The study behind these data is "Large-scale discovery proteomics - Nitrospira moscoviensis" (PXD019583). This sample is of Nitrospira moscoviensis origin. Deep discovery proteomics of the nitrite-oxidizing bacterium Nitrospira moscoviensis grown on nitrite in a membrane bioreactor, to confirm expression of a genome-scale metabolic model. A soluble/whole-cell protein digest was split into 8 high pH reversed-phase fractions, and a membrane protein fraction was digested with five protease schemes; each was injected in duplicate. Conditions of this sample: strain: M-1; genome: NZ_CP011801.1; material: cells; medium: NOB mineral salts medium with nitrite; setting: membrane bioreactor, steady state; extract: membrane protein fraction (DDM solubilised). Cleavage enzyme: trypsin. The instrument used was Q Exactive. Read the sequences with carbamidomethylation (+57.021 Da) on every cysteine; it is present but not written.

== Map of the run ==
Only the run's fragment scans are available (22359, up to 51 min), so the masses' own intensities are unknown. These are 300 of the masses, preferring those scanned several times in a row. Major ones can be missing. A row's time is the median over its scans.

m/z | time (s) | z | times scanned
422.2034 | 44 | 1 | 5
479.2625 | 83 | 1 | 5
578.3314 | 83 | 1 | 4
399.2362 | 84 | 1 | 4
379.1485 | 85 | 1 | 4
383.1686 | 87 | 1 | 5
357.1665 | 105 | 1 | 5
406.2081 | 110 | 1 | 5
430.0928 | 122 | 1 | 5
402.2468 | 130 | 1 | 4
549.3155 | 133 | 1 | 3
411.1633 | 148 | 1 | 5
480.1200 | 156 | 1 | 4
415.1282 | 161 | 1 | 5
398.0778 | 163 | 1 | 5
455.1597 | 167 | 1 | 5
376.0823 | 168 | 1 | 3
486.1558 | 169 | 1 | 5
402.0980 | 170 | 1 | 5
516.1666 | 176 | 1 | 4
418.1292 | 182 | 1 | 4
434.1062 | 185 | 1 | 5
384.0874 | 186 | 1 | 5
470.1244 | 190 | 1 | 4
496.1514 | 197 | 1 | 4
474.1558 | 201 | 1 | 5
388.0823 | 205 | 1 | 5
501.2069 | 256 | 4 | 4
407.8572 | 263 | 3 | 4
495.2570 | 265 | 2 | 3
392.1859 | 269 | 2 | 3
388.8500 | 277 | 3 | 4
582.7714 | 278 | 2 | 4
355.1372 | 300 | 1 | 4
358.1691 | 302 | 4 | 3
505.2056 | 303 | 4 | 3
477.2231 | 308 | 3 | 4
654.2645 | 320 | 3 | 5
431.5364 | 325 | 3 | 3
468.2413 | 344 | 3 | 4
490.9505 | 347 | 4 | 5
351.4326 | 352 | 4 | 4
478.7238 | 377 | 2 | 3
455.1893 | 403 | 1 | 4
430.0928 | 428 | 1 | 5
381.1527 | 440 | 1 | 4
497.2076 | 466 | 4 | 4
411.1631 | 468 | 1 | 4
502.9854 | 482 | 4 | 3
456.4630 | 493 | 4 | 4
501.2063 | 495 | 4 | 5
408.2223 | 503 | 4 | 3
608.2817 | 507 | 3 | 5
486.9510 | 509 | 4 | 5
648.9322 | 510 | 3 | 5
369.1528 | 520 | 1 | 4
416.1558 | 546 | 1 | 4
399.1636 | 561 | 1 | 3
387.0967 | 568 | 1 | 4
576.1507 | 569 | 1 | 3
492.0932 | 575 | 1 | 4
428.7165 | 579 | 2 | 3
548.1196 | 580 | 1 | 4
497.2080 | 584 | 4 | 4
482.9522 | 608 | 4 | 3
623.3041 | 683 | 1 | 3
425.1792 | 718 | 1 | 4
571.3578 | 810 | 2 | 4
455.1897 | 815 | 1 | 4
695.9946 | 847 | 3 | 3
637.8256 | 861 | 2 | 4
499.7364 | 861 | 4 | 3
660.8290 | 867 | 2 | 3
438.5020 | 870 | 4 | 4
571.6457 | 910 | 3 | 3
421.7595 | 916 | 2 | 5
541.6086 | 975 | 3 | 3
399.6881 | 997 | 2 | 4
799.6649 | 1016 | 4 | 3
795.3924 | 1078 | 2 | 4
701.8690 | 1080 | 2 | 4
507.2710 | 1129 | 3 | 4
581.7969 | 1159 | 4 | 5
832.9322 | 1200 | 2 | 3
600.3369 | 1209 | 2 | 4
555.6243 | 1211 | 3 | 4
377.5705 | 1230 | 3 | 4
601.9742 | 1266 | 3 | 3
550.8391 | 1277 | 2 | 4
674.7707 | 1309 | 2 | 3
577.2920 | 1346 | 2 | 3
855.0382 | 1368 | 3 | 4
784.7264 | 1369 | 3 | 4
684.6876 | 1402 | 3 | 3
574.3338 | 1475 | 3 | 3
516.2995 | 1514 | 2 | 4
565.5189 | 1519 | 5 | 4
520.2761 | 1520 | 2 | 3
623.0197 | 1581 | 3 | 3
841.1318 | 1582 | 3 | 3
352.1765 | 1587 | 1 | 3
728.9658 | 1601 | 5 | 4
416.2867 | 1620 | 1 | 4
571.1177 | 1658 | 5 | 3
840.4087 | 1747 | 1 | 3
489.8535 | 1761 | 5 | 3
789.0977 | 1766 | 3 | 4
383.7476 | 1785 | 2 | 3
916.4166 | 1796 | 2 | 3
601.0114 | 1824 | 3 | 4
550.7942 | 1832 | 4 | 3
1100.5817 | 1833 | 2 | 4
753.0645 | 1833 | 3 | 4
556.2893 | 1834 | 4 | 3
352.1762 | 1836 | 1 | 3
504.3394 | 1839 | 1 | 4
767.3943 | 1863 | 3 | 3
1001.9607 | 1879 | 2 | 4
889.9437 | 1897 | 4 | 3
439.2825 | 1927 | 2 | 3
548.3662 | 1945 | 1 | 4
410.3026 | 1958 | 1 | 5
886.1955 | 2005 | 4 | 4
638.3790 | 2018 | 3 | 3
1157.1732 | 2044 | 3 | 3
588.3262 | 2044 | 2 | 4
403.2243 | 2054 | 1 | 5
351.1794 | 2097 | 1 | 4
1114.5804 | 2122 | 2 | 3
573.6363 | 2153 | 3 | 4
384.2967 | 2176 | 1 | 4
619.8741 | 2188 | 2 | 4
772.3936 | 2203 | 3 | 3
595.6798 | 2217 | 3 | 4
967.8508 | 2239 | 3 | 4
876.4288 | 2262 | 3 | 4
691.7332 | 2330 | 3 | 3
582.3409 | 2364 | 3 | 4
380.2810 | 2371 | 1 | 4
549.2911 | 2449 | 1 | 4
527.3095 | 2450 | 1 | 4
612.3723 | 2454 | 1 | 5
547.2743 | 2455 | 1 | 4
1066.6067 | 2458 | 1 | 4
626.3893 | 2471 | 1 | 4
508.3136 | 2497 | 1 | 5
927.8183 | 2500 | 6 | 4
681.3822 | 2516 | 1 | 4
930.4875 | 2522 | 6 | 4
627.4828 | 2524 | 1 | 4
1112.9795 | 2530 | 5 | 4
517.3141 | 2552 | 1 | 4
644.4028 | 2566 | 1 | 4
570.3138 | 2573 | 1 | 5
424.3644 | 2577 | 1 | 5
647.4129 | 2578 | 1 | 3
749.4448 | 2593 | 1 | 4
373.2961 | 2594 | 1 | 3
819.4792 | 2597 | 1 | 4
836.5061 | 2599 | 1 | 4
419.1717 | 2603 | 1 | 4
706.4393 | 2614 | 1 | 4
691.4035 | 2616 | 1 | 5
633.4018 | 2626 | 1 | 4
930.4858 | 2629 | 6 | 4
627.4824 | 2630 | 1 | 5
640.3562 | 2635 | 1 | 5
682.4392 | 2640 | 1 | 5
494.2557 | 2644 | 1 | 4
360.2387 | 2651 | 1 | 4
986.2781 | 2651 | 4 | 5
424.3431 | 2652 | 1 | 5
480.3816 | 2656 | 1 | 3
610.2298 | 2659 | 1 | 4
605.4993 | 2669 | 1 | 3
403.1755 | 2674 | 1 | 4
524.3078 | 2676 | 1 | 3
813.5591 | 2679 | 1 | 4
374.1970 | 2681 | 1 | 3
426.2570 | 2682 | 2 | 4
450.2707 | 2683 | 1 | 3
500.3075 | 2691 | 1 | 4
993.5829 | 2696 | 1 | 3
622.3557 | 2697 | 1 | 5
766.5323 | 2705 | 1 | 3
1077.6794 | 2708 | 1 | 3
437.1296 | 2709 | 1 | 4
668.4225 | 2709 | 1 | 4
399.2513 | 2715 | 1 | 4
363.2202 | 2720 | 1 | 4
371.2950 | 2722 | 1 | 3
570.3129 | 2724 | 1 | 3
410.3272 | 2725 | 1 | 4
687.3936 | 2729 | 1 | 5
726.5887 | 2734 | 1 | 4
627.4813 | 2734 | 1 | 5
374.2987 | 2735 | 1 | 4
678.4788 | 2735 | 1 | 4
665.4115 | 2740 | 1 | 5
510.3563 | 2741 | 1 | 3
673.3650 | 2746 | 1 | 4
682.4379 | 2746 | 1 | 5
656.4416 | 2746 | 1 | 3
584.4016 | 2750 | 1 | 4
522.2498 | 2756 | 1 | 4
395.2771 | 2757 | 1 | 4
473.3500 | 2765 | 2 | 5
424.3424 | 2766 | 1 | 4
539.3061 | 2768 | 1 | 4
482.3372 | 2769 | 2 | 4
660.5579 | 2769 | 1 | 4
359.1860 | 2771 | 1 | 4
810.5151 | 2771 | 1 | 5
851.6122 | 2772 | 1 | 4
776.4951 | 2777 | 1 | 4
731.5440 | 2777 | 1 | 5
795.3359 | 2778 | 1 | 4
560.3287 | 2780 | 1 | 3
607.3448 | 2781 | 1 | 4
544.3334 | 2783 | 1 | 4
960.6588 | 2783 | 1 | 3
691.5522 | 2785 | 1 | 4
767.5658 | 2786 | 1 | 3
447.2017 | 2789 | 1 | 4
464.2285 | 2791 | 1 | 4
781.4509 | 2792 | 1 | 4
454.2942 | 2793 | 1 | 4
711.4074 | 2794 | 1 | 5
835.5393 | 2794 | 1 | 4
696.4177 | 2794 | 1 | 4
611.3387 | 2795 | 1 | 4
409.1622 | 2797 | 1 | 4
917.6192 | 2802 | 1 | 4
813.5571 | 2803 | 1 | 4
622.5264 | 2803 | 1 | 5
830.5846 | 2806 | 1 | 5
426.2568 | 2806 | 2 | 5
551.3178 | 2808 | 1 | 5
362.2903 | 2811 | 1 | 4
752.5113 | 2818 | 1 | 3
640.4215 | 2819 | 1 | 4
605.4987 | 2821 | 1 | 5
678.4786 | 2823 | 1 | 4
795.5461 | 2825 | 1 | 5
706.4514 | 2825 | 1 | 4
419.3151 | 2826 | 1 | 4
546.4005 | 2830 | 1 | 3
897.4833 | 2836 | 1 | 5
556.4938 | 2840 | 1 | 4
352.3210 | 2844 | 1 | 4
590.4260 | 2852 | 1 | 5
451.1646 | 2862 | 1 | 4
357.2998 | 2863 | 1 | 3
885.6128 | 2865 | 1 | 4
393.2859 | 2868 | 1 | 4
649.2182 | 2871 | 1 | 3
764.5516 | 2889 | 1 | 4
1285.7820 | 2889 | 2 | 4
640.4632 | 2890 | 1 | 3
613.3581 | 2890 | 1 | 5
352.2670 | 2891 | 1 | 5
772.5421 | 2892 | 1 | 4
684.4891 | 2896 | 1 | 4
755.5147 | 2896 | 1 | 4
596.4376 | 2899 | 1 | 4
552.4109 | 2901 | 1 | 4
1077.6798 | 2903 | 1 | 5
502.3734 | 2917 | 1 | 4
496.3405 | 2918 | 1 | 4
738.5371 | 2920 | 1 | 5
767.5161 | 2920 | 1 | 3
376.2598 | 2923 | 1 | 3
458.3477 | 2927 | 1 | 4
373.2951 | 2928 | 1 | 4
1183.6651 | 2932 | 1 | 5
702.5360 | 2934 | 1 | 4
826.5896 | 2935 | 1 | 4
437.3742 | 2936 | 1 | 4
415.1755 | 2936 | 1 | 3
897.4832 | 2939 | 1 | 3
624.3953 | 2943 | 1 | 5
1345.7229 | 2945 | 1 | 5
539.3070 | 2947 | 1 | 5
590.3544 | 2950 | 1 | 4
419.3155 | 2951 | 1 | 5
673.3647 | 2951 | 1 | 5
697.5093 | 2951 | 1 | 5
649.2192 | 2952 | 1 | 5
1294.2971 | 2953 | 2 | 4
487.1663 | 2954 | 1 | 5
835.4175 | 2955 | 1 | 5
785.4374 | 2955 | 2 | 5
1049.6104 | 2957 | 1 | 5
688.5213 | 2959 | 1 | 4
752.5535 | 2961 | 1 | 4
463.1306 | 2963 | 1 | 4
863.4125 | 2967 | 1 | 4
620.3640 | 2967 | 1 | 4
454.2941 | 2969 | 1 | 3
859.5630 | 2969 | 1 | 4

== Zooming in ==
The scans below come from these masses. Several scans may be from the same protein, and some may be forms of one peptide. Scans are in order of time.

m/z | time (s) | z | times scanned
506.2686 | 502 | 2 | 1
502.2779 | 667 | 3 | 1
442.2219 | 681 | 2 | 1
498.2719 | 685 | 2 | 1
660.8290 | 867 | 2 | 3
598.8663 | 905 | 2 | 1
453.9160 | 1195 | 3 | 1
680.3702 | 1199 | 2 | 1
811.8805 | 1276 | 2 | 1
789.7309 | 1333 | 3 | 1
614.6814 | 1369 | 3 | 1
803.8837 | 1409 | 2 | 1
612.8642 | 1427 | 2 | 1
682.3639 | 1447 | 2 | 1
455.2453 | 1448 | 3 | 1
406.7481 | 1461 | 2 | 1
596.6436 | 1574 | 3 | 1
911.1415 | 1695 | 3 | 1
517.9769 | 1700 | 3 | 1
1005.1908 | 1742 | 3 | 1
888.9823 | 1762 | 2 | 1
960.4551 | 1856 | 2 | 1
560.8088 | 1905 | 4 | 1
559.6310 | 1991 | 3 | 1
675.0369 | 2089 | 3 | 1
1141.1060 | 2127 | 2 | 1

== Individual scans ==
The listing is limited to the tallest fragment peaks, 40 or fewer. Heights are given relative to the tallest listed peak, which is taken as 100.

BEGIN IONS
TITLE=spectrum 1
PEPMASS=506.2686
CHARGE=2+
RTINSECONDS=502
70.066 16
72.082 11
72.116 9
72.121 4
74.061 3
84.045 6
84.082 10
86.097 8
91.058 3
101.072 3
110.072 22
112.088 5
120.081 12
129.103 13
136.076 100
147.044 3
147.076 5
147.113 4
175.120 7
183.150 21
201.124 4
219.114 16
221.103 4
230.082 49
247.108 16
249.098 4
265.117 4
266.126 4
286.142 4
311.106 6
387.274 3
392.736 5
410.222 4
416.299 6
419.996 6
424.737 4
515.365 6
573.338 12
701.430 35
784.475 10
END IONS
Ion assignments: y1 +K at 147.113, y3 +LR at 416.299, y4 +V at 515.365, y6 +GE at 701.430, y7^2+ +M[Oxidation] at 424.737, b2 +YM[Oxidation] at 311.106, y1-H2O at 129.103, y7-CH4SO^2+ at 392.736, b2-CH4SO at 247.108, int(GEV) at 286.142, imm(V) at 72.082, imm(E-H2O) at 84.045, imm(K-NH3) at 84.082, imm(L/I) at 86.097, imm(R-NH3) at 112.088, imm(Y) at 136.076
Potential peptides:
- YM[Oxidation]GEVLRK (prob. 0.99)
From: Large ribosomal subunit protein uL6 (rplF, A0A0K2G9V7)

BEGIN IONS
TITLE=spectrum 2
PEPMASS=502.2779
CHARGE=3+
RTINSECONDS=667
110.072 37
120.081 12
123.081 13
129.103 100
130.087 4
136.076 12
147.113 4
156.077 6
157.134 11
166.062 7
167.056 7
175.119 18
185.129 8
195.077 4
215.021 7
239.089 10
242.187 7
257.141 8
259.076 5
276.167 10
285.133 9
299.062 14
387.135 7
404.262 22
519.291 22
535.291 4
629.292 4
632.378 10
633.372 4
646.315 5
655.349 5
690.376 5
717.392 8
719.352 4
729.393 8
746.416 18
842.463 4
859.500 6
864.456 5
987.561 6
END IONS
Ion assignments: y1 +R at 175.119, y2 +T at 276.167, y3 +K at 404.262, y4 +D at 519.291, y5 +L at 632.378, y6 +N at 746.416, y7 +L at 859.500, y8 +Q at 987.561, b2 +LK at 242.187, y6-NH3 at 729.393, b5-NH3 at 629.292
Potential peptides:
- LKEM[Oxidation]QLNLDKTR (prob. 0.98)
From: Periplasmic heavy metal sensor (NITMOv2_3763, A0A0K2GH25)

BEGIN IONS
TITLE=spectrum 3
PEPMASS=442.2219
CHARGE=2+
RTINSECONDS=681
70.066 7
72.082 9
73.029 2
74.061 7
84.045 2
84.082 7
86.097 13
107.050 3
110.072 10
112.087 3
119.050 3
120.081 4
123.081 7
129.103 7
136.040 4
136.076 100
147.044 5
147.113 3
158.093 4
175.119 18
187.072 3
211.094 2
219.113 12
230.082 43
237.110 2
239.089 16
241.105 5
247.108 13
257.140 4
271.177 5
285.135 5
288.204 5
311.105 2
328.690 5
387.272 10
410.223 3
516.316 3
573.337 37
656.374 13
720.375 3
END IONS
Against scan 1, this peptide measures about 128.09 Da lighter. Recurring here: scan 1's b2. Shifted by that mass: scan 1's y3 to 288.204 (y2 here), y4 to 387.272 (y3 here), y6 to 573.337 (y5 here).
Ion assignments: y1 +R at 175.119, y2 +L at 288.204, y3 +V at 387.272, y4 +E at 516.316, y5 +G at 573.337, y6 +M[Oxidation] at 720.375, b2 +YM[Oxidation] at 311.105, y1-NH3 at 158.093, y2-NH3 at 271.177, y6-CH4SO at 656.374, b2-CH4SO at 247.108, p-CH4SO^2+ at 410.223, int(GE) at 187.072, imm(V) at 72.082, imm(E-H2O) at 84.045, imm(L/I) at 86.097, imm(R-NH3) at 112.087, imm(Y) at 136.076
Potential peptides:
- YM[Oxidation]GEVLR (prob. 0.99)
From: Large ribosomal subunit protein uL6 (rplF, A0A0K2G9V7)

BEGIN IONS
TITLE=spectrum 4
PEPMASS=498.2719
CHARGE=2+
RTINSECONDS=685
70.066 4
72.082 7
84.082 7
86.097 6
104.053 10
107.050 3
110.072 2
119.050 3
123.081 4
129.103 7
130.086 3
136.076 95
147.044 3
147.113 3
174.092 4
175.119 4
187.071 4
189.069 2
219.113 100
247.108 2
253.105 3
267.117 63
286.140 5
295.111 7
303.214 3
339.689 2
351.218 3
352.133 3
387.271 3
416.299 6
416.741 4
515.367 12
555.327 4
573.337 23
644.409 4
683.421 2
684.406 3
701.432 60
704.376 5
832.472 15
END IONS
Against scan 1, the neutral mass is about 15.99 Da lighter. The peaks in common include scan 1's y1, y3, y4 and y6. Moved by the same mass, divided by the ion's charge: scan 1's b2 to 295.111, y7^2+ to 416.741.
Ion assignments: y1 +K at 147.113, y2 +R at 303.214, y3 +L at 416.299, y4 +V at 515.367, y5 +E at 644.409, y6 +G at 701.432, y6^2+ at 351.218, y7 +M at 832.472, y7^2+ at 416.741, b2 +YM at 295.111, b3 +G at 352.133, y1-H2O at 129.103, y1-NH3 at 130.086, y6-H2O at 683.421, y6-NH3 at 684.406, a2 at 267.117, int(GE) at 187.071, int(MG) at 189.069, int(GEV) at 286.140, imm(V) at 72.082, imm(K-NH3) at 84.082, imm(L/I) at 86.097, imm(M) at 104.053, imm(Y) at 136.076
Potential peptides:
- YMGEVLRK (prob. 0.99)
From: Large ribosomal subunit protein uL6 (rplF, A0A0K2G9V7)

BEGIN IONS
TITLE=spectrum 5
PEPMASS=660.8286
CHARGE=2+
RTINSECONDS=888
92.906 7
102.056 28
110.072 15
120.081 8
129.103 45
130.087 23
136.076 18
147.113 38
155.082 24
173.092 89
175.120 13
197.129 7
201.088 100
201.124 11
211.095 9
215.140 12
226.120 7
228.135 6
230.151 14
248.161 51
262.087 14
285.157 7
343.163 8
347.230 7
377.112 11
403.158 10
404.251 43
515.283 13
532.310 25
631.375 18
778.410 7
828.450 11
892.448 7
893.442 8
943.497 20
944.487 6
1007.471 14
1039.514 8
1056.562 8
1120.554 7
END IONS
Ion assignments: y1 +K at 147.113, y2 +T at 248.161, y3 +V at 347.230, y4 +G at 404.251, y5 +Q at 532.310, y6 +V at 631.375, y7 +M[Oxidation] at 778.410, y8 +N[Deamidated] at 893.442, b2 +AE at 201.088, y1-H2O at 129.103, y1-NH3 at 130.087, y2-H2O at 230.151, y5-NH3 at 515.283, a2 at 173.092, int(VT) at 201.124, int(LN) at 228.135, int(VQG) at 285.157, int(LNN[Deamidated]) at 343.163, int(NN[Deamidated]M[Oxidation]) at 377.112, imm(E) at 102.056
Potential peptides:
- AELNN[Deamidated]M[Oxidation]VQGVTK (prob. 0.70)
- AELN[Deamidated]NM[Oxidation]VQGVTK (prob. 0.25)
The doubt is over which residue is modified.
From: Large ribosomal subunit protein uL6 (rplF, A0A0K2G9V7)

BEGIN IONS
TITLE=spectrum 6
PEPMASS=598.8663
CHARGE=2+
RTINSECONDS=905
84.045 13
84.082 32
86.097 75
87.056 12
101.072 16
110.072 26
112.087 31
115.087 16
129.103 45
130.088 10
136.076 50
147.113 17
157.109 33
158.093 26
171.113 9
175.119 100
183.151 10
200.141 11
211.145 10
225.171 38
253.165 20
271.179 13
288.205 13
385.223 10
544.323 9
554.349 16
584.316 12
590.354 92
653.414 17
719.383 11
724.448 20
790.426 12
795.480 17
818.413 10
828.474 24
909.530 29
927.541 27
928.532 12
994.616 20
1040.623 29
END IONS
Ion assignments: y1 +R at 175.119, y2 +L at 288.205, y5 +AAN at 544.323, y8 +GQV at 828.474, y9 +V at 927.541, y10 +L at 1040.623, b5 at 554.349, b6 +V at 653.414, b7 +A at 724.448, b8 +A at 795.480, b9 +N at 909.530, y1-H2O at 157.109, y1-NH3 at 158.093, y2-NH3 at 271.179, y3-NH3 at 385.223, b2-NH3 at 253.165, p-NH3^2+ at 590.354, int(VA) at 171.113, imm(Q-NH3) at 84.045, imm(L/I) at 86.097, imm(N) at 87.056, imm(Q) at 101.072, imm(R-NH3) at 112.087
Potential peptides:
- RLVGQVAANLR (prob. 0.99)
From: Large ribosomal subunit protein uL6 (rplF, A0A0K2G9V7)

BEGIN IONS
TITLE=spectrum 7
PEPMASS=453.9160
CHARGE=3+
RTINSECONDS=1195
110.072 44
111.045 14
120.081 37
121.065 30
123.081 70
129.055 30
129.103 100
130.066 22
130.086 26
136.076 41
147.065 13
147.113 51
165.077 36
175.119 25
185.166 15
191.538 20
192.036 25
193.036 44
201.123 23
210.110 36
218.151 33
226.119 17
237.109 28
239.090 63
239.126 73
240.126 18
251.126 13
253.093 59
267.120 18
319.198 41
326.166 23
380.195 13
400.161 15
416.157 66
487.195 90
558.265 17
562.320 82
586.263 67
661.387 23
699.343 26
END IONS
Ion assignments: y1 +K at 147.113, y2 +A at 218.151, y3 +T at 319.198, y6 +GSV at 562.320, y7 +V at 661.387, b2 +DH at 253.093, b3 +Y at 416.157, b4 +A at 487.195, b5 +V at 586.263, b6 +L at 699.343, y1-H2O at 129.103, y1-NH3 at 130.086, y2-NH3 at 201.123, a5 at 558.265, imm(H) at 110.072, imm(Y) at 136.076
Potential peptides:
- DHYAVLVGSVTAK (prob. 0.99)
From: Penicillin-binding protein 1A (mrcA, A0A0K2GID9)

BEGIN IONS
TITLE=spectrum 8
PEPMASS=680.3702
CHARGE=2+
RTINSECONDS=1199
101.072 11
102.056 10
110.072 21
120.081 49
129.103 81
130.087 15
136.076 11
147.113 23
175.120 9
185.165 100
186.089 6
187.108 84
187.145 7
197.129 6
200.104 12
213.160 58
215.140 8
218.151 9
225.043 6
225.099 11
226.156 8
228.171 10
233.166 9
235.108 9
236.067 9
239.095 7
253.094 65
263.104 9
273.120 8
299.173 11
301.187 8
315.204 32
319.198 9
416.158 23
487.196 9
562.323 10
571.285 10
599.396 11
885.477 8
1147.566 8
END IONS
Same neutral mass as scan 7, in a different charge state and at about the same time. The peaks in common include scan 7's b2, b3, b4, y1, y2, y3 and y6.
Ion assignments: y1 +K at 147.113, y2 +A at 218.151, y3 +T at 319.198, y6 +GSV at 562.323, b2 +DH at 253.094, b3 +Y at 416.158, b4 +A at 487.196, y1-H2O at 129.103, y1-NH3 at 130.087, y3-H2O at 301.187, a2 at 225.099, imm(H) at 110.072, imm(Y) at 136.076
Potential peptides:
- DHYAVLVGSVTAK (prob. 0.99)
From: Penicillin-binding protein 1A (mrcA, A0A0K2GID9)

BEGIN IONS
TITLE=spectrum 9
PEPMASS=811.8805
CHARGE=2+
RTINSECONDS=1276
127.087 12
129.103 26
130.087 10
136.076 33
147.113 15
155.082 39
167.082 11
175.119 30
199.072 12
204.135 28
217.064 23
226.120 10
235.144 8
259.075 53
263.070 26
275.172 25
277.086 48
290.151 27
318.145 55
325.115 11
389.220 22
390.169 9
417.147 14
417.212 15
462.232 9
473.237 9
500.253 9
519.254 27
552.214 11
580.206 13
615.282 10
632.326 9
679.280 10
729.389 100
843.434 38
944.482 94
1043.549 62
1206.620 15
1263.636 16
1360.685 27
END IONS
Ion assignments: y1 +R at 175.119, y4 +SAE at 462.232, y5 +G at 519.254, y7 +PI at 729.389, y8 +N at 843.434, y9 +T at 944.482, y10 +V at 1043.549, y11 +Y at 1206.620, y12 +G at 1263.636, y13 +P at 1360.685, b2 +M[Oxidation]D at 263.070, b4 +PG at 417.147, b5 +Y at 580.206, b6 +V at 679.280, b2-CH4SO at 199.072, b6-CH4SO at 615.282, a5 at 552.214, int(PG-CO) at 127.087, int(PG) at 155.082, int(PGY) at 318.145, int(PGYV) at 417.212, imm(Y) at 136.076
Potential peptides:
- M[Oxidation]DPGYVTNPIGSAER (prob. 0.99)
From: Uncharacterized protein (NITMOv2_2883, A0A0K2GEK4)

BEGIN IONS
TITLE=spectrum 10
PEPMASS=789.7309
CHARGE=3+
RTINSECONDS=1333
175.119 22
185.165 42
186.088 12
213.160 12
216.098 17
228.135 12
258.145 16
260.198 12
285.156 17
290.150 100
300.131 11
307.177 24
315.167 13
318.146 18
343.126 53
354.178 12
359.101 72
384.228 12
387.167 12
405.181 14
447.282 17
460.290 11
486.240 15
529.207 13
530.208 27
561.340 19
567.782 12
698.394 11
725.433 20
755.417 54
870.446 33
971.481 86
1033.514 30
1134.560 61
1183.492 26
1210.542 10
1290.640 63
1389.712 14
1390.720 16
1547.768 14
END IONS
Ion assignments: none
Potential peptides: not identified

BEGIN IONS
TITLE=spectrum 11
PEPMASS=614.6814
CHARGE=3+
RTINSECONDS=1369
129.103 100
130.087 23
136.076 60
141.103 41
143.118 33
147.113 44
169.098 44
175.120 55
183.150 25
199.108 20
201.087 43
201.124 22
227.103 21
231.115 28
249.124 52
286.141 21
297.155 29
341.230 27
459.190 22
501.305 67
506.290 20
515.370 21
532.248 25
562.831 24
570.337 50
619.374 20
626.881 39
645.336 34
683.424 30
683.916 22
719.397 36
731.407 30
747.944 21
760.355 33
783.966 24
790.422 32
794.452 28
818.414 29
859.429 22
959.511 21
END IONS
Ion assignments: y1 +K at 147.113, y4 +IVR at 515.370, y10^2+ at 570.337, y11^2+ +I at 626.881, y12^2+ +L at 683.424, y13^2+ +E at 747.944, y1-H2O at 129.103, y1-NH3 at 130.087, b4-H2O at 459.190, a2 at 249.124
Potential peptides:
- EFAELIGQRPADIVRK (prob. 0.90)
From: Translation initiation factor IF-2 (infB, A0A0K2GJQ7)

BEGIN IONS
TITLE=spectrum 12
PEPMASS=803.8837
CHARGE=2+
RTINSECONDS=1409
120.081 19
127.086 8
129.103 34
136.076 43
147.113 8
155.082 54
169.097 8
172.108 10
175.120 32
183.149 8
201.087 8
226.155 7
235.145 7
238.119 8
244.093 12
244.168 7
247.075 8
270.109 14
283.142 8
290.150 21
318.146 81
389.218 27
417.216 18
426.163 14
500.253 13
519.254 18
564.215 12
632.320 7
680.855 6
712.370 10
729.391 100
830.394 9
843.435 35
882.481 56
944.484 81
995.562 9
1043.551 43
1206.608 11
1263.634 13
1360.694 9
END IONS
Compared with scan 9, this peptide measures about 15.99 Da lighter. The peaks in common include scan 9's y5, y7, y8, y9, y10, y11, y12 and y13. Shifted by that mass: scan 9's b2 to 247.075, b5 to 564.215.
Ion assignments: y1 +R at 175.120, y5 at 519.254, y7 +PI at 729.391, y8 +N at 843.435, y9 +T at 944.484, y10 +V at 1043.551, y11 +Y at 1206.608, y12 +G at 1263.634, y12^2+ at 632.320, y13 +P at 1360.694, y13^2+ at 680.855, b2 +MD at 247.075, b5 +PGY at 564.215, y7-NH3 at 712.370, int(PG-CO) at 127.086, int(PG) at 155.082, int(AE) at 201.087, int(DPG) at 270.109, int(PGY) at 318.146, int(PGYV) at 417.216, imm(Y) at 136.076
Potential peptides:
- MDPGYVTNPIGSAER (prob. 0.99)
From: Uncharacterized protein (NITMOv2_2883, A0A0K2GEK4)

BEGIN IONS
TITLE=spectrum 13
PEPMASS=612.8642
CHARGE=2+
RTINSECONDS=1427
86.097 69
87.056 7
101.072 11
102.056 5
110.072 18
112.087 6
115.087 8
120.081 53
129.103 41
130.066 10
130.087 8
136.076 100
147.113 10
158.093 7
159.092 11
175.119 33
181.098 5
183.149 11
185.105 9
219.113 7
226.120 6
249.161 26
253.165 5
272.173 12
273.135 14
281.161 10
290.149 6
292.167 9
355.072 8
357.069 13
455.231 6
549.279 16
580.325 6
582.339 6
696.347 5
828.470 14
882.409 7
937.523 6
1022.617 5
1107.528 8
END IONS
Against scan 6, the neutral mass is about 28.00 Da heavier. The peaks in common include that scan's y1 and y8. Shifted by that mass: that scan's b5 to 582.339, b9 to 937.523.
Ion assignments: y1 +R at 175.119, y8 at 828.470, b1 +[Formyl]-R at 185.105, b5 at 582.339, b9 at 937.523, y1-NH3 at 158.093, b2-NH3 at 281.161, imm(L/I) at 86.097, imm(N) at 87.056, imm(Q) at 101.072, imm(R-NH3) at 112.087
Potential peptides:
- [Formyl]-RLVGQVAANLR (prob. 0.80)
From: Large ribosomal subunit protein uL6 (rplF, A0A0K2G9V7), if the peptide is right

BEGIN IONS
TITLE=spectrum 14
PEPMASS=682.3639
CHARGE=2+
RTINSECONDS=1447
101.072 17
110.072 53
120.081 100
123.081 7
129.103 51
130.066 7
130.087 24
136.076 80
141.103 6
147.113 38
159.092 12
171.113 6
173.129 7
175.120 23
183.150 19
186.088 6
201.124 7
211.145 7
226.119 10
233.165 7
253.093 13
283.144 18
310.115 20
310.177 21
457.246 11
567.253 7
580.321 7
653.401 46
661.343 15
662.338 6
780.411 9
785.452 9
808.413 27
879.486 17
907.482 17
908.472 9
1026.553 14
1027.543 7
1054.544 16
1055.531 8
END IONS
Ion assignments: y1 +K at 147.113, y2 +Y at 310.177, y3 +F at 457.246, b5 at 661.343, b6 +F at 808.413, b7 +V at 907.482, b8 +F at 1054.544, y1-H2O at 129.103, y1-NH3 at 130.087, a7 at 879.486, a8 at 1026.553, imm(Q) at 101.072, imm(F) at 120.081, imm(Y) at 136.076
Potential peptides:
- RQYVNFVFYK (prob. 0.99)
From: Chlorite dismutase (cld2, A0A0K2GDB5)

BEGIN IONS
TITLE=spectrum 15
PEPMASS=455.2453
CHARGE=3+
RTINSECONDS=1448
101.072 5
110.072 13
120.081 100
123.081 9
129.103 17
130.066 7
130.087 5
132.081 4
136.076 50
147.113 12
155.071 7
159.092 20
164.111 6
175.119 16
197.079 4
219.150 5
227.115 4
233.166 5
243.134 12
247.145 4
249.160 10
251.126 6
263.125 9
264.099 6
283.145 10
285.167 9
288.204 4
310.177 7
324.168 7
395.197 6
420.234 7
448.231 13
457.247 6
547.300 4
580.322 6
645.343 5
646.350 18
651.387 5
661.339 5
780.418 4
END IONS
The same neutral mass as scan 14, at another charge and at about the same time. The peaks in common include scan 14's b5, y1, y2 and y3.
Ion assignments: y1 +K at 147.113, y2 +Y at 310.177, y3 +F at 457.247, b2 +RQ at 285.167, b3 +Y at 448.231, b4 +V at 547.300, b5 +N at 661.339, y1-H2O at 129.103, y1-NH3 at 130.087, a3 at 420.234, int(FV-CO) at 219.150, int(FV) at 247.145, imm(Q) at 101.072, imm(F) at 120.081, imm(Y) at 136.076
Potential peptides:
- RQYVNFVFYK (prob. 0.99)
From: Chlorite dismutase (cld2, A0A0K2GDB5)

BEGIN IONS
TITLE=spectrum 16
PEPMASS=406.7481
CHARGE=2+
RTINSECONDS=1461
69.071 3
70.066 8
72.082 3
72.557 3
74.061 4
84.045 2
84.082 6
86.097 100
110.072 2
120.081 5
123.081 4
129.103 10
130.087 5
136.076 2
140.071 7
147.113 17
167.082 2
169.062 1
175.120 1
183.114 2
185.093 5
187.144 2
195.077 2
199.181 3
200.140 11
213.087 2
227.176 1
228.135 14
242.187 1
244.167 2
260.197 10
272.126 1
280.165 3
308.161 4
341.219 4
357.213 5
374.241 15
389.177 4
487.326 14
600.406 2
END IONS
Ion assignments: y1 +K at 147.113, y2 +I at 260.197, y3 +N at 374.241, y4 +I at 487.326, y4^2+ at 244.167, y5 +I at 600.406, b2 +[Gln->pyro-Glu]-QT at 213.087, y1-H2O at 129.103, y1-NH3 at 130.087, y2-H2O at 242.187, y3-NH3 at 357.213, b2-H2O at 195.077, b3-H2O at 308.161, a1 at 84.045, a2 at 185.093, int(II-CO) at 199.181, int(IN-CO) at 200.140, int(II) at 227.176, int(IN) at 228.135, int(IIN) at 341.219, imm(T) at 74.061, imm(K-NH3) at 84.082, imm(L/I) at 86.097
Potential peptides:
- [Gln->pyro-Glu]-QTIINIK (prob. 0.99)
From: Large ribosomal subunit protein uL6 (rplF, A0A0K2G9V7)

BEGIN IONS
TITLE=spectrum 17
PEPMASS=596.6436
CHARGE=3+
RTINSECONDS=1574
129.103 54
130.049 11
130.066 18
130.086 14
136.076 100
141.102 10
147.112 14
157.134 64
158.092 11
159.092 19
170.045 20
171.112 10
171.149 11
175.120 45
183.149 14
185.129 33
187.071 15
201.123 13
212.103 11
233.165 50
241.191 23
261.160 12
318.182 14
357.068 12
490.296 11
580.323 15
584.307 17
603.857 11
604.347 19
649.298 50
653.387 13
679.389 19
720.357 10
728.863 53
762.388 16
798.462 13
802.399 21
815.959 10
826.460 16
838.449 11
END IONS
Ion assignments: y1 +R at 175.120, y4 +TLT at 490.296, y5 +N at 604.347, y7 +AY at 838.449, y12^2+ at 728.863, y13^2+ +F at 802.399, b2 +AL at 185.129, y1-NH3 at 158.092, y12-NH3^2+ at 720.357, a2 at 157.134, int(DA) at 187.071, int(LF-CO) at 233.165, int(LF) at 261.160, imm(Y) at 136.076
Potential peptides:
- ALFPSRYDAYNTLTR (prob. 0.90)
From: histidine kinase (NITMOv2_1387, A0A0K2GAB1)

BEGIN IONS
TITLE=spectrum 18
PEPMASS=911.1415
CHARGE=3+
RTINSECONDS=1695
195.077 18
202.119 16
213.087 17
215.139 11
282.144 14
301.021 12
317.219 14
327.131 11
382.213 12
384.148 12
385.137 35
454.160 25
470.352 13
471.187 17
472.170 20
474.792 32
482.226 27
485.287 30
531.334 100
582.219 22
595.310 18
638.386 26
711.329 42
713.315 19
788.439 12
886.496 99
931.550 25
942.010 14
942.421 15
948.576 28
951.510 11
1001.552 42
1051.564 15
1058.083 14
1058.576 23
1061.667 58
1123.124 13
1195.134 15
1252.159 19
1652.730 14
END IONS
Ion assignments: y5 at 485.287, y9 at 948.576, y9^2+ at 474.792, y10 +L at 1061.667, y10^2+ at 531.334, y12^2+ +VD at 638.386, y15^2+ +GQD at 788.439, y17^2+ +PV at 886.496, y19^2+ +TE at 1001.552, y20^2+ +L at 1058.083, y9-NH3 at 931.550, y18-H2O^2+ at 942.010, b2-NH3 at 213.087, b3-H2O at 327.131, b4-H2O at 384.148, b4-NH3 at 385.137, b5-H2O at 471.187, b5-NH3 at 472.170, b7-NH3 at 713.315, b9-H2O at 942.421, b16-H2O at 1652.730, a2 at 202.119, int(LT) at 215.139, int(PVGQ) at 382.213, y20^2+ M+1 at 1058.576
Potential peptides:
- QTDGSQLTEPVGQDVDLPPLRPVGGR (prob. 0.90)
From: Lipoprotein (NITMOv2_0403, A0A0K2G7I6)

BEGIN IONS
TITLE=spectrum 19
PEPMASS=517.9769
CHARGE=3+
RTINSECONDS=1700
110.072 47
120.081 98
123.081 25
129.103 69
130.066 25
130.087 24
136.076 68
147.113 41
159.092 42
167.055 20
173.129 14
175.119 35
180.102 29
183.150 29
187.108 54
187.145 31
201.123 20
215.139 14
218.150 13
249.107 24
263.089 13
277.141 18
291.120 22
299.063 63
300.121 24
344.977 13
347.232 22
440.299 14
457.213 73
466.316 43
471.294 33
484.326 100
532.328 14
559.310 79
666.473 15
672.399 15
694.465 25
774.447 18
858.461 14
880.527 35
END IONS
Ion assignments: y1 +K at 147.113, y3 +SL at 347.232, y5 +PD at 559.310, y6 +I at 672.399, y8 +AD at 858.461, b4 at 484.326, b6 +PL at 694.465, b8 +AD at 880.527, y1-H2O at 129.103, y1-NH3 at 130.087, b4-H2O at 466.316, a6 at 666.473, int(PDS) at 300.121
Potential peptides:
- RILTPLADIPDSLK (prob. 0.90)
From: Penicillin-binding protein 1A (mrcA, A0A0K2GID9)

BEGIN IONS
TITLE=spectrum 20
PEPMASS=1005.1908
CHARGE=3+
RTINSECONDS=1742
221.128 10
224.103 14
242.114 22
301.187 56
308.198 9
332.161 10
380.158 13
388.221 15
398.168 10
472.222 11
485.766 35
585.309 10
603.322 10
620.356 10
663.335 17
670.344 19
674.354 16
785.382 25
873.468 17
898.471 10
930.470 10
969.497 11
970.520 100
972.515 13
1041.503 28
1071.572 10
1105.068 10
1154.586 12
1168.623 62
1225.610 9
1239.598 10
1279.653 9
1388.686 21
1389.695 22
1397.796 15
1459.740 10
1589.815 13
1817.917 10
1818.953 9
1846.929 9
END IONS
Ion assignments: y3 +PGK at 301.187, y4 +S at 388.221, y7 +SST at 663.335, y9 +PL at 873.468, y10 +P at 970.520, y10^2+ at 485.766, y11 +T at 1071.572, y12 +P at 1168.623, y21^2+ at 1105.068, b15 at 1589.815, y13-NH3 at 1279.653, b3-H2O at 242.114, b6-H2O at 603.322, b7-H2O at 674.354, int(PPL) at 308.198
Potential peptides:
- GTTFTLALPDRTTVDQQPTPPLSSTSPGK (prob. 0.90)
From: histidine kinase (NITMOv2_1387, A0A0K2GAB1)

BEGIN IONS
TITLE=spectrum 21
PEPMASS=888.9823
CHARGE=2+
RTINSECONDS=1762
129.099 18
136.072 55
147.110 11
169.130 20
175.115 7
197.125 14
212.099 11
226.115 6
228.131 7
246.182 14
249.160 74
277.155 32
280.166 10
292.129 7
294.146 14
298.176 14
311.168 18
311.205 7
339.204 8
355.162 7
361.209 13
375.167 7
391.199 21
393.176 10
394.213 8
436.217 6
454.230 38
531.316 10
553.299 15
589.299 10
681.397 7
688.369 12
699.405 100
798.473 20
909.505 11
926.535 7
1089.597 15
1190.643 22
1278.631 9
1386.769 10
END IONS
Ion assignments: y2 +VK at 246.182, y3 +D at 361.209, y5 +GI at 531.316, y7 +PA at 699.405, y8 +V at 798.473, y9 +Q at 926.535, y10 +Y at 1089.597, y11 +T at 1190.643, y13 +PV at 1386.769, b2 +YI at 277.155, b3 +N at 391.199, b6 +PVT at 688.369, y7-H2O at 681.397, y9-NH3 at 909.505, a2 at 249.160, int(PVT-H2O) at 280.166, int(YQ) at 292.129, int(PVT) at 298.176, int(PAGI) at 339.204, int(TYQ-H2O) at 375.167, int(TYQ) at 393.176, int(PAGID) at 454.230, int(PAGIDV) at 553.299, int(PVTYQ) at 589.299
Potential peptides:
- YINPVTYQVPAGIDVK (prob. 0.99)
From: Large ribosomal subunit protein uL6 (rplF, A0A0K2G9V7)

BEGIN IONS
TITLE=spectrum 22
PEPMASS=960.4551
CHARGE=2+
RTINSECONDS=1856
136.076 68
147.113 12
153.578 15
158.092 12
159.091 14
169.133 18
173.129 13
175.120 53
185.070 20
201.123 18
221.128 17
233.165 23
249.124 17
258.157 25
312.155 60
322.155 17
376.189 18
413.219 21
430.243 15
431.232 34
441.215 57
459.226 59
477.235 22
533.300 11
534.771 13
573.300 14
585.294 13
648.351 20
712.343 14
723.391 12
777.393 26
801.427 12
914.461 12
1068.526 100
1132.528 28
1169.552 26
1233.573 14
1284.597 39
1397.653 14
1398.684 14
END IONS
Ion assignments: y1 +R at 175.120, y2 +M[Oxidation] at 322.155, y6 at 712.343, y10 at 1132.528, y11 +T at 1233.573, b3 +[Gln->pyro-Glu]-QVT at 312.155, b4 +F at 459.226, y1-NH3 at 158.092, y2-CH4SO at 258.157, y4-CH4SO at 430.243, y6-CH4SO at 648.351, y7-CH4SO at 777.393, y10-CH4SO at 1068.526, y12-CH4SO at 1284.597, b4-H2O at 441.215, a4 at 431.232, int(FLD) at 376.189, int(TFLD) at 477.235
Potential peptides:
- [Gln->pyro-Glu]-QVTFLDTPGHEAFTAM[Oxidation]R (prob. 0.90)
From: Translation initiation factor IF-2 (infB, A0A0K2GJQ7)

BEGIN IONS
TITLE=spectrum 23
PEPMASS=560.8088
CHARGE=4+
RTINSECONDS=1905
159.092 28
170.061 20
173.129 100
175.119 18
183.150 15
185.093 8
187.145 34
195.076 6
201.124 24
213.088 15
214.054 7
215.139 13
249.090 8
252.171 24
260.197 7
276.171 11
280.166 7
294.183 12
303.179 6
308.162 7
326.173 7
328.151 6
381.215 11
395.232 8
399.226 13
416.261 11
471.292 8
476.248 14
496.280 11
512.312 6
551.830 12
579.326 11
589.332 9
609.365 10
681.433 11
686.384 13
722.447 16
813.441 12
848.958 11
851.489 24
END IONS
Ion assignments: y2 +IK at 260.197, y15^2+ at 813.441, y16^2+ +A at 848.958, b2 +SL at 201.124, a2 at 173.129, int(PLTS) at 399.226
Potential peptides:
- SLETIAGGFAHEVRNPLTSIK (prob. 0.60)
From: histidine kinase (NITMOv2_1387, A0A0K2GAB1), if the peptide is right

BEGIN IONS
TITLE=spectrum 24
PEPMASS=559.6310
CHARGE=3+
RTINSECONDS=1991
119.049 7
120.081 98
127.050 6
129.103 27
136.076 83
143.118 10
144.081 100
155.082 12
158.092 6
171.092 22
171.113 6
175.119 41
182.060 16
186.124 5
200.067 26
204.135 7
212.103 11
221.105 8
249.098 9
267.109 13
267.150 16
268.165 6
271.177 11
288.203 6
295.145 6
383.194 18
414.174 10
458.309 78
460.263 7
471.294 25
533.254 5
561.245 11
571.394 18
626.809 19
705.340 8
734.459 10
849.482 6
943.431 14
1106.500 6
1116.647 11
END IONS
Ion assignments: y1 +R at 175.119, y2 +L at 288.203, y4 +GI at 458.309, y5 +I at 571.394, y6 +Y at 734.459, y7 +D at 849.482, y10 +PGL at 1116.647, b2 +FF at 295.145, b4 +EH at 561.245, b8 at 943.431, b9 +Y at 1106.500, y1-NH3 at 158.092, y2-NH3 at 271.177, a2 at 267.150, a4 at 533.254, int(GL-CO) at 143.118, int(PG) at 155.082, int(GL) at 171.113, int(EH-H2O) at 249.098, int(EH) at 267.109, int(PGL) at 268.165, int(PGLD) at 383.194, imm(F) at 120.081, imm(Y) at 136.076
Potential peptides:
- FFEHPGLDYIGILR (prob. 0.99)
From: Penicillin-binding protein 1A (mrcA, A0A0K2GID9)

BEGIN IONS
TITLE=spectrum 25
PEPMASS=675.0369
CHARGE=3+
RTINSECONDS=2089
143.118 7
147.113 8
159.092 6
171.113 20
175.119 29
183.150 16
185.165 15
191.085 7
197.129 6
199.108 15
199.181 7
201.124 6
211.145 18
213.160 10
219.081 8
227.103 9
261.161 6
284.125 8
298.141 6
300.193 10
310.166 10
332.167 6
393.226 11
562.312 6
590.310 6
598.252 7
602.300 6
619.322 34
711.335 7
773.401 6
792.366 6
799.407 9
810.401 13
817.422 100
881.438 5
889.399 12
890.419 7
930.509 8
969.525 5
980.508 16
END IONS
Ion assignments: y1 +R at 175.119, y3 +AF at 393.226, y5 +PE at 619.322, y5^2+ at 310.166, y7 +PT at 817.422, y8 +L at 930.509, b2 +VI at 213.160, b8 at 810.401, b10 +LG at 980.508, y5-NH3 at 602.300, y7-H2O at 799.407, a2 at 185.165, int(IG-CO) at 143.118, int(IG) at 171.113, int(LP-CO) at 183.150, int(PT) at 199.108, int(LP) at 211.145, int(PE) at 227.103, int(GPE) at 284.125, int(PEA) at 298.141
Potential peptides:
- VIGPEGEQLGILPTPEAFR (prob. 0.90)
From: Translation initiation factor IF-3 (infC, A0A0K2G714)

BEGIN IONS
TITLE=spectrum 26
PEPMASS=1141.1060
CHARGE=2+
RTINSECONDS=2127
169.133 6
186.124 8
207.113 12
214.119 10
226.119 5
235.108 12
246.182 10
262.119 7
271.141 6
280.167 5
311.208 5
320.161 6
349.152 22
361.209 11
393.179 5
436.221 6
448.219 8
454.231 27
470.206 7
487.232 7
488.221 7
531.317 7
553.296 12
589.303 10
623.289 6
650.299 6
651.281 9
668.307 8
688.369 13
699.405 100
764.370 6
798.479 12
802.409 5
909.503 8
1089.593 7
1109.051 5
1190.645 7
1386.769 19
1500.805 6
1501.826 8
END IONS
Against scan 21, the neutral mass is about 504.25 Da heavier. The peaks in common include that scan's y2, y3, y5, y7, y8, y10, y11 and y13.
Ion assignments: y2 +VK at 246.182, y3 +D at 361.209, y5 +GI at 531.317, y7 +PA at 699.405, y8 +V at 798.479, y10 +YQ at 1089.593, y11 +T at 1190.645, y13 +PV at 1386.769, y14 +N at 1500.805, b2 +SF at 235.108, b3 +N at 349.152, b4 +V at 448.219, b6 +GY at 668.307, y9-NH3 at 909.503, b5-H2O at 487.232, b5-NH3 at 488.221, b6-H2O at 650.299, b6-NH3 at 651.281, b7-NH3 at 764.370, a2 at 207.113, int(NV-CO) at 186.124, int(NV) at 214.119, int(PAG) at 226.119, int(FN) at 262.119, int(NVG) at 271.141, int(VGY) at 320.161, int(TYQ) at 393.179, int(PAGID) at 454.231, int(PAGIDV) at 553.296, int(PVTYQ) at 589.303, int(PVTYQV) at 688.369
Potential peptides:
- SFNVGYINPVTYQVPAGIDVK (prob. 0.99)
From: Large ribosomal subunit protein uL6 (rplF, A0A0K2G9V7)

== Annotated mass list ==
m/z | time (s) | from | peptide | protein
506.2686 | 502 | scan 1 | YM[Oxidation]GEVLRK | rplF
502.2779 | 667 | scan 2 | LKEM[Oxidation]QLNLDKTR | Periplasmic heavy metal sensor (A0A0K2GH25)
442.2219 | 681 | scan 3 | YM[Oxidation]GEVLR | rplF
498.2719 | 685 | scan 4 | YMGEVLRK | rplF
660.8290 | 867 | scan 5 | AELNN[Deamidated]M[Oxidation]VQGVTK (site uncertain) | rplF
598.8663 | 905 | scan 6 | RLVGQVAANLR | rplF
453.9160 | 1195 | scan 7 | DHYAVLVGSVTAK | mrcA
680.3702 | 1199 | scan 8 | DHYAVLVGSVTAK | mrcA
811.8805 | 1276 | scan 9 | M[Oxidation]DPGYVTNPIGSAER | Uncharacterized protein (A0A0K2GEK4)
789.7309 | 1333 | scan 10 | no label | -
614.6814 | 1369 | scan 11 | EFAELIGQRPADIVRK | infB
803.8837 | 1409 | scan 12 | MDPGYVTNPIGSAER | Uncharacterized protein (A0A0K2GEK4)
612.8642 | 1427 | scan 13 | [Formyl]-RLVGQVAANLR (uncertain) | rplF, if the peptide is right
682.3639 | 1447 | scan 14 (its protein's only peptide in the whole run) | RQYVNFVFYK | cld2 (rests on one peptide)
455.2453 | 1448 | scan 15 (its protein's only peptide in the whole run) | RQYVNFVFYK | cld2 (rests on one peptide)
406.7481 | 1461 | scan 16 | [Gln->pyro-Glu]-QTIINIK | rplF
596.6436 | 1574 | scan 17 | ALFPSRYDAYNTLTR | histidine kinase (A0A0K2GAB1)
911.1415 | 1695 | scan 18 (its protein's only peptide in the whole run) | QTDGSQLTEPVGQDVDLPPLRPVGGR | Lipoprotein (A0A0K2G7I6) (rests on one peptide)
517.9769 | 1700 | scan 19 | RILTPLADIPDSLK | mrcA
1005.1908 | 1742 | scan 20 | GTTFTLALPDRTTVDQQPTPPLSSTSPGK | histidine kinase (A0A0K2GAB1)
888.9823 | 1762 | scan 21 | YINPVTYQVPAGIDVK | rplF
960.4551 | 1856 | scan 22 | [Gln->pyro-Glu]-QVTFLDTPGHEAFTAM[Oxidation]R | infB
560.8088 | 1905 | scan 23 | SLETIAGGFAHEVRNPLTSIK (uncertain) | histidine kinase (A0A0K2GAB1), if the peptide is right
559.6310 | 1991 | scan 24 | FFEHPGLDYIGILR | mrcA
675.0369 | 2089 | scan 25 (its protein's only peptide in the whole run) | VIGPEGEQLGILPTPEAFR | infC (rests on one peptide)
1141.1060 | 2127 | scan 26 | SFNVGYINPVTYQVPAGIDVK | rplF

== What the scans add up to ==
- Scans 1, 3, 4, 5, 6, 16, 21 and 26: 7 peptides of Large ribosomal subunit protein uL6 (rplF, A0A0K2G9V7). These scans cover residues 70-81, 104-124, 128-134, 139-149 and 164-171 of its 178 residues. Scan 13 may belong here too.
- Scans 7, 8, 19 and 24: 3 peptides of Penicillin-binding protein 1A (mrcA, A0A0K2GID9). These scans cover residues 83-96, 107-120 and 373-385 of its 800 residues.
- Scans 11 and 22: 2 peptides of Translation initiation factor IF-2 (infB, A0A0K2GJQ7). These scans cover residues 266-281 and 387-403 of its 838 residues.
- Scans 17 and 20: 2 peptides of histidine kinase (NITMOv2_1387, A0A0K2GAB1). These scans cover residues 294-308 and 699-727 of its 747 residues. Scan 23 may belong here too.